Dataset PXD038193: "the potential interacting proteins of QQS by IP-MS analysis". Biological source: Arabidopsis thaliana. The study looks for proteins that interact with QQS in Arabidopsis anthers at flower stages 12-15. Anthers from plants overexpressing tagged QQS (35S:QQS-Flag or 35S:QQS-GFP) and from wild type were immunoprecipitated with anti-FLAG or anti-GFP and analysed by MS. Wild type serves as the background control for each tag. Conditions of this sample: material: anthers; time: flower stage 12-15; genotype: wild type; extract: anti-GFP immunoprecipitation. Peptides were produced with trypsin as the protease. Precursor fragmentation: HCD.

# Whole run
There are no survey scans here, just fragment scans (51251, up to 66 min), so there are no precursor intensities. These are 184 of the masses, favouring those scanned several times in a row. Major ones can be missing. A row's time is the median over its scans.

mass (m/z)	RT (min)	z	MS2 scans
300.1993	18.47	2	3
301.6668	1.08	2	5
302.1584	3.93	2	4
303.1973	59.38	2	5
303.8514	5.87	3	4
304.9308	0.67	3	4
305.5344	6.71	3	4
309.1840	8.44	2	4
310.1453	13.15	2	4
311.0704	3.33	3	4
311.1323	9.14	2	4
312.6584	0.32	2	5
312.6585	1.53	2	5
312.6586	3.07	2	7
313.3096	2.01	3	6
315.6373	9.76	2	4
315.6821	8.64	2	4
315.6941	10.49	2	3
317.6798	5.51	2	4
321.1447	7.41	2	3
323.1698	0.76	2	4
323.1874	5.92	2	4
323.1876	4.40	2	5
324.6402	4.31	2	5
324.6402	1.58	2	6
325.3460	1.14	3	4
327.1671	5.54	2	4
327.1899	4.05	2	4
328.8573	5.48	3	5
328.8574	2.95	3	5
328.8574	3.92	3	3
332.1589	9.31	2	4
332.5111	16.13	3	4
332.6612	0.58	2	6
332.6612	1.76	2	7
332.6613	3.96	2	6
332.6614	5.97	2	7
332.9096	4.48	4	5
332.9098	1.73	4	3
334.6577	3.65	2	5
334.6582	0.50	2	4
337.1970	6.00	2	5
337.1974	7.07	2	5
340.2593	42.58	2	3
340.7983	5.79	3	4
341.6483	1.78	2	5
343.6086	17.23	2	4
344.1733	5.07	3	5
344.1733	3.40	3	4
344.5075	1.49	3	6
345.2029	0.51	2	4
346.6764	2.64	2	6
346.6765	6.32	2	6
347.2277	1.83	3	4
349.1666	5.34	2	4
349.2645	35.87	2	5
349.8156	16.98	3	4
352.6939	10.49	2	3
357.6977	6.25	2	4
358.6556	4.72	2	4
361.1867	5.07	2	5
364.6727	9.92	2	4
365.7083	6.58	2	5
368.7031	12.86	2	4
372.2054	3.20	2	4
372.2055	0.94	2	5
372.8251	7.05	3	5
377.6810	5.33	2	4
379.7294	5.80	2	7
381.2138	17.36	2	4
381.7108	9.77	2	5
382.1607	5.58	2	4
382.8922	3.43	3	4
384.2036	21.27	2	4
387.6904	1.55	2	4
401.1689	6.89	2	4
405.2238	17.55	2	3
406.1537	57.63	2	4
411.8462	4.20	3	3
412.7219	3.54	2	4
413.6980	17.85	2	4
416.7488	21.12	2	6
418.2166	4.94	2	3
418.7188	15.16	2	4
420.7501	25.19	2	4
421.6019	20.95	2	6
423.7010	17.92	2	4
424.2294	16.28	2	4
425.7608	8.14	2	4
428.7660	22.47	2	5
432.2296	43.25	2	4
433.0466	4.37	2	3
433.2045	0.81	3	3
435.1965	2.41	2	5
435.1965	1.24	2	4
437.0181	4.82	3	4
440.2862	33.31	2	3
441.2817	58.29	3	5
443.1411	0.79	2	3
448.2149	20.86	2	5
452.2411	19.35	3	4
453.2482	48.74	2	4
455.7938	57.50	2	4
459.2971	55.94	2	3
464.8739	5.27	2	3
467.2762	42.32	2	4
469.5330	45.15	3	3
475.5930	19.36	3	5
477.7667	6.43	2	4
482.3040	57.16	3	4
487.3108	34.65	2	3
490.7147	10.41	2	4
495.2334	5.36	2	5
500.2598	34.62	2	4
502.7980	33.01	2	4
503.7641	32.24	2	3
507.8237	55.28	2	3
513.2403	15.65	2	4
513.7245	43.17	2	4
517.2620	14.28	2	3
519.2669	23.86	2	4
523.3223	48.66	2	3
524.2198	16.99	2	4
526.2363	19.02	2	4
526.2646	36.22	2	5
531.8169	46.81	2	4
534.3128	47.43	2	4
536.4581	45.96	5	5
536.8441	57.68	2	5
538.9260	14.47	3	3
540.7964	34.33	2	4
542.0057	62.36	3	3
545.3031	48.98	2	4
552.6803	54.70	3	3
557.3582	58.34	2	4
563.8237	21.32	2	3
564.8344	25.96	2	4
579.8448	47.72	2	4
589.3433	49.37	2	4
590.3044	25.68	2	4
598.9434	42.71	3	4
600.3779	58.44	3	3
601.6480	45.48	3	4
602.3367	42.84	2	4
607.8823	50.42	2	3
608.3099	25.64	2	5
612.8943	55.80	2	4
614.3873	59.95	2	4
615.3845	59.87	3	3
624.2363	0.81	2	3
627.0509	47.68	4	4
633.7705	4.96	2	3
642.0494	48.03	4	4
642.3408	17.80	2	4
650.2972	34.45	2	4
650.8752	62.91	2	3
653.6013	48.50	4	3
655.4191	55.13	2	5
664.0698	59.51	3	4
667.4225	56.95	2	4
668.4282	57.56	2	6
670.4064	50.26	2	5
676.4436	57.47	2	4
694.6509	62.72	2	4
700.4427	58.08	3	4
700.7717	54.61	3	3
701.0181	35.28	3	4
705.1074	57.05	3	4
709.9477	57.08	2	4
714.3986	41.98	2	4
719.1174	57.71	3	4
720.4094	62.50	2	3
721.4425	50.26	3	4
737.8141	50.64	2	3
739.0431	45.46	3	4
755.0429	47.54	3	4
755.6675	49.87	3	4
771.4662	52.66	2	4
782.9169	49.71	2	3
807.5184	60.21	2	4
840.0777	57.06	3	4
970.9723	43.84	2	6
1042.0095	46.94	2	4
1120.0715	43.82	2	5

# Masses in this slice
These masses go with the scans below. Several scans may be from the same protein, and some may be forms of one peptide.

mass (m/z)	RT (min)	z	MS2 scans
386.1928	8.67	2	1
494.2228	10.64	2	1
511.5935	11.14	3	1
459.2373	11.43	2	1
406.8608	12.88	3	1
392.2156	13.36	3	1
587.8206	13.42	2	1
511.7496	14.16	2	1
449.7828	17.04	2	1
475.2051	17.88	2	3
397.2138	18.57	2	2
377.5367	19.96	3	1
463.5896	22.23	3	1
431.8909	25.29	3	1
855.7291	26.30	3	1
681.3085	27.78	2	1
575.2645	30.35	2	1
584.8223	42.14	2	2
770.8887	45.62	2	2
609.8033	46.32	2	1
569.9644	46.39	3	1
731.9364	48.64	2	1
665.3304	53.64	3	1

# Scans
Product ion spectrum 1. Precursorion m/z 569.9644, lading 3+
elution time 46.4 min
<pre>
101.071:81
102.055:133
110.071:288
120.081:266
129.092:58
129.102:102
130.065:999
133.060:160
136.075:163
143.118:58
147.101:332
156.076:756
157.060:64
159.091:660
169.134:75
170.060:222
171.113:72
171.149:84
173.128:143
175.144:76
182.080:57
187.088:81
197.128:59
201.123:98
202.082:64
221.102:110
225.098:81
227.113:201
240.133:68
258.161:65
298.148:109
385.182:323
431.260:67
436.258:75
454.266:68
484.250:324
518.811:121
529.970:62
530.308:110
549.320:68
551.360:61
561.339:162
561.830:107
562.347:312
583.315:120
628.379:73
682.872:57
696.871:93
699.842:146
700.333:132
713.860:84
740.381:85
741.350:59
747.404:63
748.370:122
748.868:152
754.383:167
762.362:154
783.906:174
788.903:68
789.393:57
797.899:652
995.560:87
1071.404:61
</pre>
Matched peaks: no assignments
Match: none found

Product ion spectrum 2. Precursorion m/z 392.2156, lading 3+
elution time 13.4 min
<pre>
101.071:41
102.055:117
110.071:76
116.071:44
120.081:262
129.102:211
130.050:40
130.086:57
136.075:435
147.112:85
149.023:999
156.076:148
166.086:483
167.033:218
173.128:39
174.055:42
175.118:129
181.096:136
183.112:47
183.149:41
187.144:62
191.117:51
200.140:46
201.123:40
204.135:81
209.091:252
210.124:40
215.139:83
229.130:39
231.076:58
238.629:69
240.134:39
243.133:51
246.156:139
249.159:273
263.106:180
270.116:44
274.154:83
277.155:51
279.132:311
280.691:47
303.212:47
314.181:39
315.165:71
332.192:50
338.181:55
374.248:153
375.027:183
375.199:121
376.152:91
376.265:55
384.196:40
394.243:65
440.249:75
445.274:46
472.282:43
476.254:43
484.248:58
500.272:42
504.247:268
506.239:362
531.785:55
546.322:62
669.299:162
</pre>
Matched peaks: {"y1": 147.112, "y2": 204.135, "y3": 332.192, "y4": 445.274, "y5": 546.322, "y6++": 338.181, "b4": 500.272, "b5++": 315.165, "y1-H2O": 129.102, "y1-NH3": 130.086, "y3-H2O": 314.181, "b2-H2O": 240.134, "imm Q": 101.071, "imm E": 102.055}
Match: KEELETLQGK 90%

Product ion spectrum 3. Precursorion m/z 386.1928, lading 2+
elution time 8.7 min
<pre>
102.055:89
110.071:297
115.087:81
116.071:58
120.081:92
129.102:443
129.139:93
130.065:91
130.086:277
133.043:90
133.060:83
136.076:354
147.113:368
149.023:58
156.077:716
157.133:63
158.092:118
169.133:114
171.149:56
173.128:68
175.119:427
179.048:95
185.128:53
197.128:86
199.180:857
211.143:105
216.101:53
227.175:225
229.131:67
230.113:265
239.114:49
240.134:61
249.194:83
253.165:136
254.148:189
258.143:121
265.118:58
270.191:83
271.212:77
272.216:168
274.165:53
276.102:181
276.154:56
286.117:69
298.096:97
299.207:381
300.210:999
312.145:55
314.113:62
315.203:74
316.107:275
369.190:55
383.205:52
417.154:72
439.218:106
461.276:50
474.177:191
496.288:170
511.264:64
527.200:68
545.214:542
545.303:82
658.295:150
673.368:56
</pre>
Matched peaks: {"y1": 156.077, "y2": 316.107, "y3": 417.154, "y4": 474.177, "y5": 545.214, "y6": 658.295, "b2": 227.175, "y2-H2O": 298.096, "y5-H2O": 527.200, "a2": 199.180, "internal AGT": 230.113, "imm H": 110.071, "imm C(cam)": 133.043}
Match: ILAGTC[Carbamidomethyl]H 99%

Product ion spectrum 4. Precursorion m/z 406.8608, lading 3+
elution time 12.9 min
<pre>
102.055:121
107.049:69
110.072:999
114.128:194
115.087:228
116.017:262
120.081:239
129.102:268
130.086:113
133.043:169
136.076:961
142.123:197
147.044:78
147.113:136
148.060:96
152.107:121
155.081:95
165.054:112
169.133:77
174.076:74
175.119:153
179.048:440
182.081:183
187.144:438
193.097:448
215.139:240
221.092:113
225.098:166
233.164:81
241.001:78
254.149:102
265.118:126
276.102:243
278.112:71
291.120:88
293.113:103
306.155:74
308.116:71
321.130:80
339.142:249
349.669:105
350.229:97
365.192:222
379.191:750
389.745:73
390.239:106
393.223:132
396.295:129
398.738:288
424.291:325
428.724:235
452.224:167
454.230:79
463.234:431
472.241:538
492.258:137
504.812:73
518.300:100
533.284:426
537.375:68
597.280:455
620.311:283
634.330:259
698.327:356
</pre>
Matched peaks: {"y1": 179.048, "y2": 276.102, "b2": 225.098, "b3": 339.142, "b4": 452.224, "b6": 620.311, "b7++": 379.191, "b8++": 428.724, "b9++": 472.241, "b3-H2O": 321.130, "b9-H2O++": 463.234, "internal PAH": 306.155, "internal PAHVS": 492.258, "imm H": 110.072, "imm C(cam)": 133.043}
Match: HSNIPAHVSPC[Carbamidomethyl] 99%

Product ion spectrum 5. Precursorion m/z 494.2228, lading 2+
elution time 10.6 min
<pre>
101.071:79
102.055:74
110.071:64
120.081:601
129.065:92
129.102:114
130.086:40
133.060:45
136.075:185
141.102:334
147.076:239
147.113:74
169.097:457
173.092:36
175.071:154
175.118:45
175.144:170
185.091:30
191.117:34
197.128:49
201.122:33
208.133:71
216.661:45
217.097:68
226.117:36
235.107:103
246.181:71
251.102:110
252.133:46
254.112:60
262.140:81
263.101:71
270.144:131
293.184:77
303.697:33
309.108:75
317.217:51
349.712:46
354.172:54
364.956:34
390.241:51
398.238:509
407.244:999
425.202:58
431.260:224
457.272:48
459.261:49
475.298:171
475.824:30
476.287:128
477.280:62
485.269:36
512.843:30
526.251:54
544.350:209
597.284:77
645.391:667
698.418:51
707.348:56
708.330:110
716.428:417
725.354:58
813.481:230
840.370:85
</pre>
Matched peaks: {"y1": 147.113, "y2": 262.140, "y3": 425.202, "y4": 526.251, "y5": 597.284, "y6": 725.354, "y7": 840.370, "b2": 263.101, "y1-H2O": 129.102, "y1-NH3": 130.086, "y6-H2O++": 354.172, "a2": 235.107, "imm Q": 101.071, "imm F": 120.081, "imm Y": 136.075}
Match: FDQATYDK 98%

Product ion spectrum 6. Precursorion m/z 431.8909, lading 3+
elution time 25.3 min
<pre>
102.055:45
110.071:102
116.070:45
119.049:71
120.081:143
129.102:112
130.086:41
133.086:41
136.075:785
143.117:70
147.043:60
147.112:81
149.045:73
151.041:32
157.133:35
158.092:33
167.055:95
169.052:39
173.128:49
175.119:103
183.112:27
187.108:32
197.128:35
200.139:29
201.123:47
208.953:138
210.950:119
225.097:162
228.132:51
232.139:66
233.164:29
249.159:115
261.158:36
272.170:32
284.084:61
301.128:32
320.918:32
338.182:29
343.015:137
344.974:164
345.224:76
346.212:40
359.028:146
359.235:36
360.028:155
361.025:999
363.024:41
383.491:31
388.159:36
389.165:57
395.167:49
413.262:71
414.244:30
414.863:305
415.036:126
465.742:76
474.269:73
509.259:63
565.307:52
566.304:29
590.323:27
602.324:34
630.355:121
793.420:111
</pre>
Matched peaks: {"y1": 175.119, "y2": 232.139, "y3": 345.224, "y4": 474.269, "y6": 630.355, "y7": 793.420, "y8++": 465.742, "y9++": 509.259, "y1-NH3": 158.092, "a2": 249.159, "internal LSH": 338.182, "internal SHY": 388.159, "imm E": 102.055, "imm H": 110.071, "imm Y": 136.075}
Match: YLSHYGVELGR 99%

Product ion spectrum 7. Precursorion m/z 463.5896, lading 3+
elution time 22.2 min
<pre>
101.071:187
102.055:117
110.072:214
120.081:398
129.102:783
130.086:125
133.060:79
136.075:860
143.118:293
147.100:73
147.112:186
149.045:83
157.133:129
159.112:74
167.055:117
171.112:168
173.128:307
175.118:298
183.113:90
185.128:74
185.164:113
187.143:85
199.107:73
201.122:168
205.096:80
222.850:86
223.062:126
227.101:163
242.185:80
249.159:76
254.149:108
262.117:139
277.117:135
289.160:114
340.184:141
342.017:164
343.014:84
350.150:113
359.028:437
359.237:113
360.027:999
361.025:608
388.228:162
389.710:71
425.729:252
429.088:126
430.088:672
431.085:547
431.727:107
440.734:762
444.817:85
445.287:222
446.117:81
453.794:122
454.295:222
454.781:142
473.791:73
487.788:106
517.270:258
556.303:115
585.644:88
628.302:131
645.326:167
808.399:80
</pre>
Matched peaks: {"y1": 175.118, "y2": 289.160, "y3": 388.228, "y4": 517.270, "y5": 645.326, "b2": 242.185, "y5-NH3": 628.302, "imm Q": 101.071, "imm E": 102.055, "imm Y": 136.075}
Match: LKPELYQEVNR 98%

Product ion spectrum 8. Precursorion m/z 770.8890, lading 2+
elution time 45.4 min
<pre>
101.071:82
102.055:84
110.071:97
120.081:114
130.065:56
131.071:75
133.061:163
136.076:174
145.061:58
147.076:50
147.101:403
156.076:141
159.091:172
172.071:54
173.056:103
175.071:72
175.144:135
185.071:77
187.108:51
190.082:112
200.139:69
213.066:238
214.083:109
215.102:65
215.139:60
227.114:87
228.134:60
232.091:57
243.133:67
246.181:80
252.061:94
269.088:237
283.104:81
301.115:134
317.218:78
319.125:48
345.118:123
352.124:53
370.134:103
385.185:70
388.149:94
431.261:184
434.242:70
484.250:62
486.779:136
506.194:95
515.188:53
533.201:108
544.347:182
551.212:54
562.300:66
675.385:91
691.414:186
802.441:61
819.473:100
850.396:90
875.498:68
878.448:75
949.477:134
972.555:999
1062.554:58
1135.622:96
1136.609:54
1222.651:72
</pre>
Matched peaks: no assignments
Match: unidentified

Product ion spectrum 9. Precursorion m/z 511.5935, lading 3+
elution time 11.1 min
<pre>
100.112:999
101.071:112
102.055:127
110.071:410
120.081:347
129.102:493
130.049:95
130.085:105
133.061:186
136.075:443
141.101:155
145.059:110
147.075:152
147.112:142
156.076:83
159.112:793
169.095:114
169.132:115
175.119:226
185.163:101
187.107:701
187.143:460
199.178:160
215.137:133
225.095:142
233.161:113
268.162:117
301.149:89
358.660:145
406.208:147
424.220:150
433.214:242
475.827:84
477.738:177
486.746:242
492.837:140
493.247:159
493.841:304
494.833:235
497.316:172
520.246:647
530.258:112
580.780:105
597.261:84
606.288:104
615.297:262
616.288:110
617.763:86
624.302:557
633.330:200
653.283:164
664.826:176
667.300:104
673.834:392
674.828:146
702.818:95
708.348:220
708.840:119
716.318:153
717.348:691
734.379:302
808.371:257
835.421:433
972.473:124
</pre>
Matched peaks: {"y1": 175.119, "y5": 433.214, "y6": 520.246, "y7": 633.330, "y8": 734.379, "y9": 835.421, "y10": 972.473, "y10++": 486.746, "y11++": 530.258, "y12++": 580.780, "y13++": 624.302, "y14++": 673.834, "y15++": 717.348, "b2": 187.107, "y10-H2O++": 477.738, "y13-H2O++": 615.297, "y14-H2O++": 664.826, "y15-H2O++": 708.348, "y15-NH3++": 708.840, "b2-H2O": 169.095, "b3-H2O": 268.162, "a2": 159.112, "internal SG": 145.059, "internal TI-CO": 187.143, "internal TI": 215.137, "internal SH": 225.095, "imm H": 110.071}
Match: VSVSTSHTTISGGGSR 99%

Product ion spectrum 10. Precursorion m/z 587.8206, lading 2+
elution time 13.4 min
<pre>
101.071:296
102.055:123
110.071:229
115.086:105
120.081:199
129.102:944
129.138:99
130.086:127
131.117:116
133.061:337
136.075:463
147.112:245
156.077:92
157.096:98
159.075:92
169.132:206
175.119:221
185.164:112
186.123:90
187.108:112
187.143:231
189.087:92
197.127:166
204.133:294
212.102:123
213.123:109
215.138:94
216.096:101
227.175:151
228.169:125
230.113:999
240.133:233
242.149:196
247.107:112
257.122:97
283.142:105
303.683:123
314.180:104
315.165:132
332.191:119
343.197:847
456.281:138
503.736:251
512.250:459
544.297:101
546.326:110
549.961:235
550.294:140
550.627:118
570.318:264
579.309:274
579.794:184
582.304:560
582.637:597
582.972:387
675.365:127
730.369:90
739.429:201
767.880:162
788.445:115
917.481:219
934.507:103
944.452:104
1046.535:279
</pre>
The same neutral mass as scan 2, in a different charge state and at about the same time. Shared peaks include that scan's b5++, y1, y2, y3 and y5.
Matched peaks: {"y1": 147.112, "y2": 204.133, "y3": 332.191, "y5": 546.326, "y6": 675.365, "y7": 788.445, "y8": 917.481, "y9": 1046.535, "b5++": 315.165, "b6": 730.369, "y1-H2O": 129.102, "y1-NH3": 130.086, "y2-H2O": 186.123, "y2-NH3": 187.108, "y3-H2O": 314.180, "b2-H2O": 240.133, "prec-NH3++": 579.309, "imm Q": 101.071, "imm E": 102.055}
Match: KEELETLQGK 99%

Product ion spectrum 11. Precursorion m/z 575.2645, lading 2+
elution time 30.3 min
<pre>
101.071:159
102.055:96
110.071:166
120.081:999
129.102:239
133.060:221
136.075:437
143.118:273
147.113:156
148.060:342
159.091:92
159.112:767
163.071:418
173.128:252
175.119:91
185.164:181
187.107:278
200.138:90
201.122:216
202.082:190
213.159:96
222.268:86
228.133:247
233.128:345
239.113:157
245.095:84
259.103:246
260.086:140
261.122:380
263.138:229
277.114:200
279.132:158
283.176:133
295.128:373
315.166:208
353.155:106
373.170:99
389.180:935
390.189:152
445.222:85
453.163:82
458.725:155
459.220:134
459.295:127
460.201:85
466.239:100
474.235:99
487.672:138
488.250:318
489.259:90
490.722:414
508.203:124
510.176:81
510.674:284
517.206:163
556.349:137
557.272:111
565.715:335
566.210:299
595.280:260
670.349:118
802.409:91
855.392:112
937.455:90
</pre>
Matched peaks: {"y1": 148.060, "y2": 295.128, "b2": 239.113, "b3": 353.155, "b4": 466.239, "b5": 595.280, "b7": 855.392, "y2-H2O": 277.114, "imm E": 102.055, "imm H": 110.071, "imm F": 120.081, "imm Y": 136.075}
Match: THNLEPYFE 80%

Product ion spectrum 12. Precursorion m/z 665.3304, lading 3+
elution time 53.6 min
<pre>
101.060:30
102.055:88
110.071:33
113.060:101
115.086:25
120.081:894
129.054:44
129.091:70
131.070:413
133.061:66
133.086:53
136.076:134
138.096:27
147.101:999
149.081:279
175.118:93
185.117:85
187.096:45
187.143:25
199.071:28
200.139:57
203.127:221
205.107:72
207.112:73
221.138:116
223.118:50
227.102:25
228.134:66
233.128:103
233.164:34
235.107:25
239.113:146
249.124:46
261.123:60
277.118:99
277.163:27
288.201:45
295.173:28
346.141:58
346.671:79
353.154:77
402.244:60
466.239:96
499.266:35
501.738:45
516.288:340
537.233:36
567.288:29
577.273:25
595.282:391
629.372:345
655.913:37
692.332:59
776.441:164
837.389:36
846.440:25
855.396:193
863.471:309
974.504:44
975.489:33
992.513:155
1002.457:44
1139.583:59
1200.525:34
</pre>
Matched peaks: {"y1": 175.118, "y2": 288.201, "y3": 402.244, "y4": 516.288, "y5": 629.372, "y6": 776.441, "y7": 863.471, "y8": 992.513, "y9": 1139.583, "b2": 239.113, "b3": 353.154, "b4": 466.239, "b5": 595.282, "b6": 692.332, "b6++": 346.671, "b7": 855.396, "b8": 1002.457, "b8++": 501.738, "y4-NH3": 499.266, "y7-NH3": 846.440, "y8-H2O": 974.504, "y8-NH3": 975.489, "b5-H2O": 577.273, "b7-H2O": 837.389, "b10-H2O": 1200.525, "a5": 567.288, "internal NL-CO": 200.139, "internal SF-CO": 207.112, "internal EP": 227.102, "internal NL": 228.134, "internal PY-CO": 233.128, "internal SF": 235.107, "internal FE-CO": 249.124, "internal PY": 261.123, "internal FE": 277.118, "internal EPYF": 537.233, "imm E": 102.055, "imm H": 110.071, "imm F": 120.081, "imm Y": 136.076}
Match: THNLEPYFESFINNLR 99%

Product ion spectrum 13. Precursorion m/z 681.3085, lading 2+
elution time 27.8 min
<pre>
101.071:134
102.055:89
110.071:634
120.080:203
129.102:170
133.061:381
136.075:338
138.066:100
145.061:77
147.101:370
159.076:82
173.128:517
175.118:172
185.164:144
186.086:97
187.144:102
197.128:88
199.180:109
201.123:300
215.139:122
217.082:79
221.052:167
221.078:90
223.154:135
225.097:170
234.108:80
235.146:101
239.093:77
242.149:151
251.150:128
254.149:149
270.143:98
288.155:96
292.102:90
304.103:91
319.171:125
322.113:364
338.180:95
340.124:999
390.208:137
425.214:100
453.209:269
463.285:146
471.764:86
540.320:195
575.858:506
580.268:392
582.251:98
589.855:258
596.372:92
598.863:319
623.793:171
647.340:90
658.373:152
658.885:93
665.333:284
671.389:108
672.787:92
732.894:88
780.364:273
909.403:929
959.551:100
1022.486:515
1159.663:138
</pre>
Matched peaks: {"y1": 175.118, "y3": 319.171, "y4": 390.208, "y6": 665.333, "y7": 780.364, "y8": 909.403, "y9": 1022.486, "y11++": 623.793, "b3": 340.124, "b4": 453.209, "b5": 582.251, "b3-H2O": 322.113, "a4": 425.214, "prec-NH3++": 672.787, "internal SG": 145.061, "internal AS": 159.076, "internal HI-CO": 223.154, "internal SH": 225.097, "internal HI": 251.150, "internal SHI": 338.180, "imm Q": 101.071, "imm E": 102.055, "imm H": 110.071, "imm F": 120.080}
Match: DSHIEDQFASGR 99%

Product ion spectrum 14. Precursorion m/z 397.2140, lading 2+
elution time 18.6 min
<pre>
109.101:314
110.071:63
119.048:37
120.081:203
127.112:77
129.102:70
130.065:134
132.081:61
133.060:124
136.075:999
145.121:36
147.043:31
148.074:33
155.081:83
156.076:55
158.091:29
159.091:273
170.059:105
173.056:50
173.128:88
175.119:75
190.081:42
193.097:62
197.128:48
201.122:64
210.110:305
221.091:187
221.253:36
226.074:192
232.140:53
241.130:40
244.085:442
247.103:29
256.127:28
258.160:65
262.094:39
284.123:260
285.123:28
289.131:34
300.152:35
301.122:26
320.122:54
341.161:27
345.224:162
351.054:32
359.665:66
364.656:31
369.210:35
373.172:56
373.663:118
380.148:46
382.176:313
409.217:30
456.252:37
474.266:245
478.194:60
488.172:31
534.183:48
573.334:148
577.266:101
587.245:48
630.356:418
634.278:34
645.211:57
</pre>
Compared with scan 6, this peptide measures about 500.24 Da lighter. Shared peaks include that scan's y1, y2, y3, y4 and y6.
Matched peaks: {"y1": 175.119, "y2": 232.140, "y3": 345.224, "y4": 474.266, "y5": 573.334, "y6": 630.356, "b2": 221.091, "y1-NH3": 158.091, "y4-H2O": 456.252, "a2": 193.097, "internal ELG": 300.152, "imm Y": 136.075}
Match: YGVELGR 99%

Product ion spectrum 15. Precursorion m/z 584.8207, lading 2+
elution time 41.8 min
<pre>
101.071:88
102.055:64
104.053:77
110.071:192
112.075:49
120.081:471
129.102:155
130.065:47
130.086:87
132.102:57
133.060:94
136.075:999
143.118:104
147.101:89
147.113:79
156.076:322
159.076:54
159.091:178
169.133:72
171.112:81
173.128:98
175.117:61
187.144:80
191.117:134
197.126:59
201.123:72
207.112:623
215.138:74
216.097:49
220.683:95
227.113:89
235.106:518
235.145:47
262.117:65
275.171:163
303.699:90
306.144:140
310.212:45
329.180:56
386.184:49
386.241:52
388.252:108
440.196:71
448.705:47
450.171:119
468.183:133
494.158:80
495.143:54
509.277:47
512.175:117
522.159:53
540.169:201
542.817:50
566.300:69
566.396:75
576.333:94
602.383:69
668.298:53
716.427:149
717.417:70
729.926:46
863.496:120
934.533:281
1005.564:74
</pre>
Matched peaks: {"y1": 147.113, "y3": 275.171, "y4": 388.252, "y6": 602.383, "y7": 716.427, "y8": 863.496, "y9": 934.533, "y10": 1005.564, "b2": 235.106, "b3": 306.144, "b6": 668.298, "y1-H2O": 129.102, "y1-NH3": 130.086, "y2-NH3": 201.123, "a2": 207.112, "internal LG-CO": 143.118, "internal LG": 171.112, "internal TL-CO": 187.144, "internal TL-H2O": 197.126, "internal TL": 215.138, "internal NT": 216.097, "internal FN": 262.117, "internal NTL": 329.180, "imm F": 120.081, "imm Y": 136.075}
Match: YAAFNTLLGAK 99%

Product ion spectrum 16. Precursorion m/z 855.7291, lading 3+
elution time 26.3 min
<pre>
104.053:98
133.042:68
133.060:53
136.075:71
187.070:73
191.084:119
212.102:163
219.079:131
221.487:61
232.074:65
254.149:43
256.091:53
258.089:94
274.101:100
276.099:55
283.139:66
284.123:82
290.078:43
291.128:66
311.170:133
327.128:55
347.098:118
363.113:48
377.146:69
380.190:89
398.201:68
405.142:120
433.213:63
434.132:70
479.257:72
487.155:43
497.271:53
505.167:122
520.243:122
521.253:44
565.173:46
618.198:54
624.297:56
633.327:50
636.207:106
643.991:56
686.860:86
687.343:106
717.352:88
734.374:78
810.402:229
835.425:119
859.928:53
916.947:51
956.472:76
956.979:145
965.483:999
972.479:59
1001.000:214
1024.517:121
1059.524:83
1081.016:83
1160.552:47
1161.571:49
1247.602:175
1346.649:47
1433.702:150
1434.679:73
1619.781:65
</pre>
Relative to scan 9, the neutral mass is about 1032.41 Da heavier. Shared peaks include scan 9's y5, y6, y7, y8, y9, y10, y13++ and y15++.
Matched peaks: {"y5": 433.213, "y6": 520.243, "y7": 633.327, "y8": 734.374, "y9": 835.425, "y10": 972.479, "y11": 1059.524, "y12": 1160.552, "y13": 1247.602, "y13++": 624.297, "y14": 1346.649, "y15": 1433.702, "y15++": 717.352, "y17": 1619.781, "y17++": 810.402, "y18++": 859.928, "y19++": 916.947, "y20++": 965.483, "y21++": 1001.000, "y22++": 1081.016, "b2": 219.079, "b3": 276.099, "b4": 405.142, "b5": 565.173, "b6": 636.207, "y11-H2O++": 521.253, "y20-H2O++": 956.472, "y20-NH3++": 956.979, "b3-H2O": 258.089, "b6-H2O": 618.198, "a2": 191.084, "a4": 377.146, "internal GE": 187.070, "internal PN": 212.102, "internal C[Carbamidomethyl]A": 232.074, "internal SGE-H2O": 256.091, "internal SGE": 274.101, "internal APN": 283.139, "internal EC[Carbamidomethyl]": 290.078, "internal PNV": 311.170, "internal GEC[Carbamidomethyl]": 347.098, "internal PNVS": 398.201, "internal SGEC[Carbamidomethyl]": 434.132, "internal PNVSV": 497.271, "imm M": 104.053, "imm C(cam)": 133.042}
Match: MSGEC[Carbamidomethyl]APNVSVSVSTSHTTISGGGSR 99%

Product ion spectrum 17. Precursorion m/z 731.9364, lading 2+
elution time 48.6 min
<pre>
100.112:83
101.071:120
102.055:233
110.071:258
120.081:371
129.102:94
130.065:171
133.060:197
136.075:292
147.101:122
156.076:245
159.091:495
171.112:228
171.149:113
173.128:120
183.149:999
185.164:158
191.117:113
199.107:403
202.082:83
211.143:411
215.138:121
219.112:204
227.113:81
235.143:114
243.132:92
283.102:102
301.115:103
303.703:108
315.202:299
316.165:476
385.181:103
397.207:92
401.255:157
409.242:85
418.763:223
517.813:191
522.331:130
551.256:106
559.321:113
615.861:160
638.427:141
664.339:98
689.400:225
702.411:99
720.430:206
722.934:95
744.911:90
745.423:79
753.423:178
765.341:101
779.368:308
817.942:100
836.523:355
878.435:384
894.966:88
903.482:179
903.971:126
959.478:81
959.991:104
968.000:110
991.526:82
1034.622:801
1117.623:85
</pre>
Matched peaks: {"y3": 315.202, "y6": 638.427, "y8": 836.523, "y8++": 418.763, "y10": 1034.622, "y10++": 517.813, "b2": 219.112, "b3": 316.165, "y1-H2O": 129.102, "a2": 191.117, "prec-H2O++": 722.934, "internal PTPT": 397.207, "internal PIPT": 409.242, "internal PTPII": 522.331, "imm F": 120.081}
Match: FAPIPTPTPIIPAK 75%

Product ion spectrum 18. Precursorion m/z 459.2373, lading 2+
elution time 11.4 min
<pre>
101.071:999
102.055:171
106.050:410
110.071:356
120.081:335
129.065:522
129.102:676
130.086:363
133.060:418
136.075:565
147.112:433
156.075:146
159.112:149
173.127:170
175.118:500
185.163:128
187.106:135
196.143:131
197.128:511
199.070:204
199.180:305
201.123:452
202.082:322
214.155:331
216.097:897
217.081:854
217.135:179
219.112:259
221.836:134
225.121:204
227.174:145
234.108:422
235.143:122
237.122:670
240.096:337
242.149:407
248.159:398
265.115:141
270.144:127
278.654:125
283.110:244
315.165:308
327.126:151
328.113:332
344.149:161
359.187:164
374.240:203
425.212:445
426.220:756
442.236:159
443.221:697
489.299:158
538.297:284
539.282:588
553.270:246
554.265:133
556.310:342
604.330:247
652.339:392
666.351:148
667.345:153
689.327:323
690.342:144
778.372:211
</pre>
Matched peaks: {"y1": 106.050, "y2": 234.108, "b2": 242.149, "b4": 443.221, "b5": 556.310, "y2-H2O": 216.097, "y2-NH3": 217.081, "b2-NH3": 225.121, "b4-H2O": 425.212, "b5-H2O": 538.297, "b5-NH3": 539.282, "b6-H2O": 666.351, "b6-NH3": 667.345, "a1": 101.071, "a2": 214.155, "internal ISN": 315.165}
Match: QISNLQQS 99%

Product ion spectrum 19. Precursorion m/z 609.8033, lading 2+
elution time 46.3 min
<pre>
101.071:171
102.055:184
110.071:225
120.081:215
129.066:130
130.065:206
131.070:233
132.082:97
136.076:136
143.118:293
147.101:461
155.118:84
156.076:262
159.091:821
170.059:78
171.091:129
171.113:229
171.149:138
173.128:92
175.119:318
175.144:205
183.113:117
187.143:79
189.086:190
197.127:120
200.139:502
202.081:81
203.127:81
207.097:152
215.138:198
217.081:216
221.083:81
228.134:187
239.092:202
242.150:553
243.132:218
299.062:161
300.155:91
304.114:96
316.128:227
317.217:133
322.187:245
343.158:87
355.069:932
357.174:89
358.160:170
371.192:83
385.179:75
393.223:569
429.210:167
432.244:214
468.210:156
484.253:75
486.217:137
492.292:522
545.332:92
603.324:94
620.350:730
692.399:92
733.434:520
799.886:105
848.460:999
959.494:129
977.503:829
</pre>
Matched peaks: {"y2": 207.097, "b2": 316.128, "b3": 429.210, "y2-H2O": 189.086, "y3-H2O": 304.114, "imm Q": 101.071, "imm E": 102.055, "imm W": 159.091}
Match: WELLQQVDTS 30%

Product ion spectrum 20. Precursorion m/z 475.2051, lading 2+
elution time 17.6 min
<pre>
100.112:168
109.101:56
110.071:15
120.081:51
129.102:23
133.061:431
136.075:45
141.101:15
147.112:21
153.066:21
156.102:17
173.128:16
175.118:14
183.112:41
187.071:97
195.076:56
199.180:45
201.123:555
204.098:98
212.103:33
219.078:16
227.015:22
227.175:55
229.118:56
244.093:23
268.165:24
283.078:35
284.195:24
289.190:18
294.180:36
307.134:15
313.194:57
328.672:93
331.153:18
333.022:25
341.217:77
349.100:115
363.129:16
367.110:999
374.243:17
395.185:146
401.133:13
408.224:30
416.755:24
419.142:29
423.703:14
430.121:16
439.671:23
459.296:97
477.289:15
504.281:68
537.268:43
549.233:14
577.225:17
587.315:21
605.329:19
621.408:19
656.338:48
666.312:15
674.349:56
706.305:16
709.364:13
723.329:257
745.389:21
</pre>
Matched peaks: no assignments
Match: no reliable match

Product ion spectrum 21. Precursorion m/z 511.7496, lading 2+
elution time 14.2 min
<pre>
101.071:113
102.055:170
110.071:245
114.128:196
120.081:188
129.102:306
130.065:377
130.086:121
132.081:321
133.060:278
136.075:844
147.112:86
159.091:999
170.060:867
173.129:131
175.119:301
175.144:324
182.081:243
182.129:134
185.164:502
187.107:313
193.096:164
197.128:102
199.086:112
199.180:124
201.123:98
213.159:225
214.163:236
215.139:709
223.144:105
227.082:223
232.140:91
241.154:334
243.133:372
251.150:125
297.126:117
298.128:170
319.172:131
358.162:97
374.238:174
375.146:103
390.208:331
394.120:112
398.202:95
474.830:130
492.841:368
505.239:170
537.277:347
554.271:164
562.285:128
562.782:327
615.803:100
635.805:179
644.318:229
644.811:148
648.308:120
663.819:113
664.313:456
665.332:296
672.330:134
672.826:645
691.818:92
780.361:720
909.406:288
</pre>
Compared with scan 13, this peptide measures about 339.12 Da lighter. Recurring here: that scan's y1, y3, y4, y6, y7 and y8. Shifted by that mass: scan 13's b5 to 243.133 (b2 here).
Matched peaks: {"y1": 175.119, "y2": 232.140, "y3": 319.172, "y4": 390.208, "y5": 537.277, "y6": 665.332, "y7": 780.361, "y8": 909.406, "b2": 243.133, "b3": 358.162, "y6-NH3": 648.308, "a2": 215.139, "imm Q": 101.071, "imm E": 102.055, "imm F": 120.081}
Match: IEDQFASGR 99%

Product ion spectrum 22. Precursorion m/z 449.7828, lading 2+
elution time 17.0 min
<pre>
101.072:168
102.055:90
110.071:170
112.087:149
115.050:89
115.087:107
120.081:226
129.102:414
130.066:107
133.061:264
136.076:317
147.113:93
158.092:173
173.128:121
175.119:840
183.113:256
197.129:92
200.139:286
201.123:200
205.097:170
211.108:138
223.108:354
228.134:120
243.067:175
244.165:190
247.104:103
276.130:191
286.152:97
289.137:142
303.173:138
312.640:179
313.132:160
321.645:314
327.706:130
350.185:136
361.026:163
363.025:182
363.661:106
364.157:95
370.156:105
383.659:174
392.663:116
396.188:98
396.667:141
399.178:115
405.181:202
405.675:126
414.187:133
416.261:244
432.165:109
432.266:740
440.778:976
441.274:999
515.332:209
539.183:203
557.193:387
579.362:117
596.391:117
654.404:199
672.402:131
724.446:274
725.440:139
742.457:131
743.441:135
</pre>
Matched peaks: {"y1": 175.119, "y2": 303.173, "y3": 416.261, "y4": 515.332, "b2": 228.134, "b5": 596.391, "b6": 724.446, "y1-NH3": 158.092, "y2-NH3": 286.152, "y5-NH3": 654.404, "y5-NH3++": 327.706, "b2-NH3": 211.108, "b5-NH3": 579.362, "a2": 200.139, "prec-H2O++": 440.778, "prec-NH3++": 441.274, "imm Q": 101.072, "imm R-NH3": 112.087}
Match: LNRVIQR 95%

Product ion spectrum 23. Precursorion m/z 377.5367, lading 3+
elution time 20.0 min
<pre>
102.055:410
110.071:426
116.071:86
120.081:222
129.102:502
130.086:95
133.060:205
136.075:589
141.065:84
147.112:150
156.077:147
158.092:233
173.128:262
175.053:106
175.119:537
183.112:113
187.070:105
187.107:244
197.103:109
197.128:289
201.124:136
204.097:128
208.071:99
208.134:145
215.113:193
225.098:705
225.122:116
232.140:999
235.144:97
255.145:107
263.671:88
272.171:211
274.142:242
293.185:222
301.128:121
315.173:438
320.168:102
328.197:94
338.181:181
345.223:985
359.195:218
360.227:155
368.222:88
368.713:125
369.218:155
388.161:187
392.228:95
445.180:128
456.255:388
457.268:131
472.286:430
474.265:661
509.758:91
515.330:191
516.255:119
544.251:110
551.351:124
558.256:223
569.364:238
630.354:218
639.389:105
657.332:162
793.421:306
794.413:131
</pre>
Compared with scan 6, this peptide measures about 163.06 Da lighter. Recurring here: scan 6's y1, y2, y3, y4, y6 and y7.
Matched peaks: {"y1": 175.119, "y2": 232.140, "y3": 345.223, "y4": 474.265, "y6": 630.354, "y7": 793.421, "b2": 201.124, "b3": 338.181, "b6": 657.332, "y1-NH3": 158.092, "y2-NH3": 215.113, "y3-NH3": 328.197, "y4-H2O": 456.255, "b2-H2O": 183.112, "b3-H2O": 320.168, "a2": 173.128, "internal SH-CO": 197.103, "internal SH": 225.098, "internal HY": 301.128, "internal SHY": 388.161, "internal SHYG": 445.180, "imm E": 102.055, "imm H": 110.071, "imm Y": 136.075}
Match: LSHYGVELGR 99%

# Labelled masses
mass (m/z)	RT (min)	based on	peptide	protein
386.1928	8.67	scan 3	ILAGTC[Carbamidomethyl]H	RPS11A (or a close relative)
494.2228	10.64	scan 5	FDQATYDK	RPS25E (or a close relative)
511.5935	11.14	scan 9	VSVSTSHTTISGGGSR	KRT1 of Homo sapiens (or a close relative), a contaminant
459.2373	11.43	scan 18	QISNLQQS	KRT1 of Homo sapiens (or a close relative), a contaminant
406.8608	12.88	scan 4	HSNIPAHVSPC[Carbamidomethyl]	RPS11A (or a close relative)
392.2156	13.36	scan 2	KEELETLQGK	LOX2
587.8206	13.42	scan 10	KEELETLQGK	LOX2
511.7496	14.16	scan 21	IEDQFASGR	RPS8A
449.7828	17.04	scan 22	LNRVIQR	KRT1 of Homo sapiens (or a close relative), a contaminant
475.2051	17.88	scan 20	unassigned	-
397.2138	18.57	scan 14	YGVELGR	RPS8A
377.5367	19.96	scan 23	LSHYGVELGR	RPS8A
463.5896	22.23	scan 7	LKPELYQEVNR	PYD3
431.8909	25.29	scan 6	YLSHYGVELGR	RPS8A
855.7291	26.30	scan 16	MSGEC[Carbamidomethyl]APNVSVSVSTSHTTISGGGSR	KRT1 of Homo sapiens (or a close relative), a contaminant
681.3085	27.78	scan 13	DSHIEDQFASGR	RPS8A
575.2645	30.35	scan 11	THNLEPYFE (uncertain)	KRT1 of Homo sapiens (or a close relative), a contaminant, if the peptide is right
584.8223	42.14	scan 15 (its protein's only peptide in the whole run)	YAAFNTLLGAK	AGP31 (rests on one peptide)
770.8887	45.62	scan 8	unassigned	-
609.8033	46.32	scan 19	WELLQQVDTS (only a guess)	KRT1 of Homo sapiens (or a close relative), a contaminant, if the peptide is right
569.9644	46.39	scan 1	unassigned	-
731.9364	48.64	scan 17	FAPIPTPTPIIPAK (uncertain)	JAL23, if the peptide is right
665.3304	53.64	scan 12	THNLEPYFESFINNLR	KRT1 of Homo sapiens (or a close relative), a contaminant

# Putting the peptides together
- Scans 3 and 4: 2 peptides of Small ribosomal subunit protein uS17z (RPS11A, P16181). These scans cover residues 71-77 and 105-115 of its 160 residues. Each could also come from a close relative.
- Scans 6, 13, 14, 21 and 23: 5 peptides of Small ribosomal subunit protein eS8z (RPS8A, Q93VG5). These scans cover residues 114-124 and 170-181 of its 222 residues.
- Scans 9, 12, 16, 18 and 22: 5 peptides of Keratin, type II cytoskeletal 1 (KRT1, P04264, Homo sapiens), a common contaminant. These scans cover residues 224-239, 401-407, 418-425 and 493-518 of its 644 residues. Scans 11 and 19 may belong here too.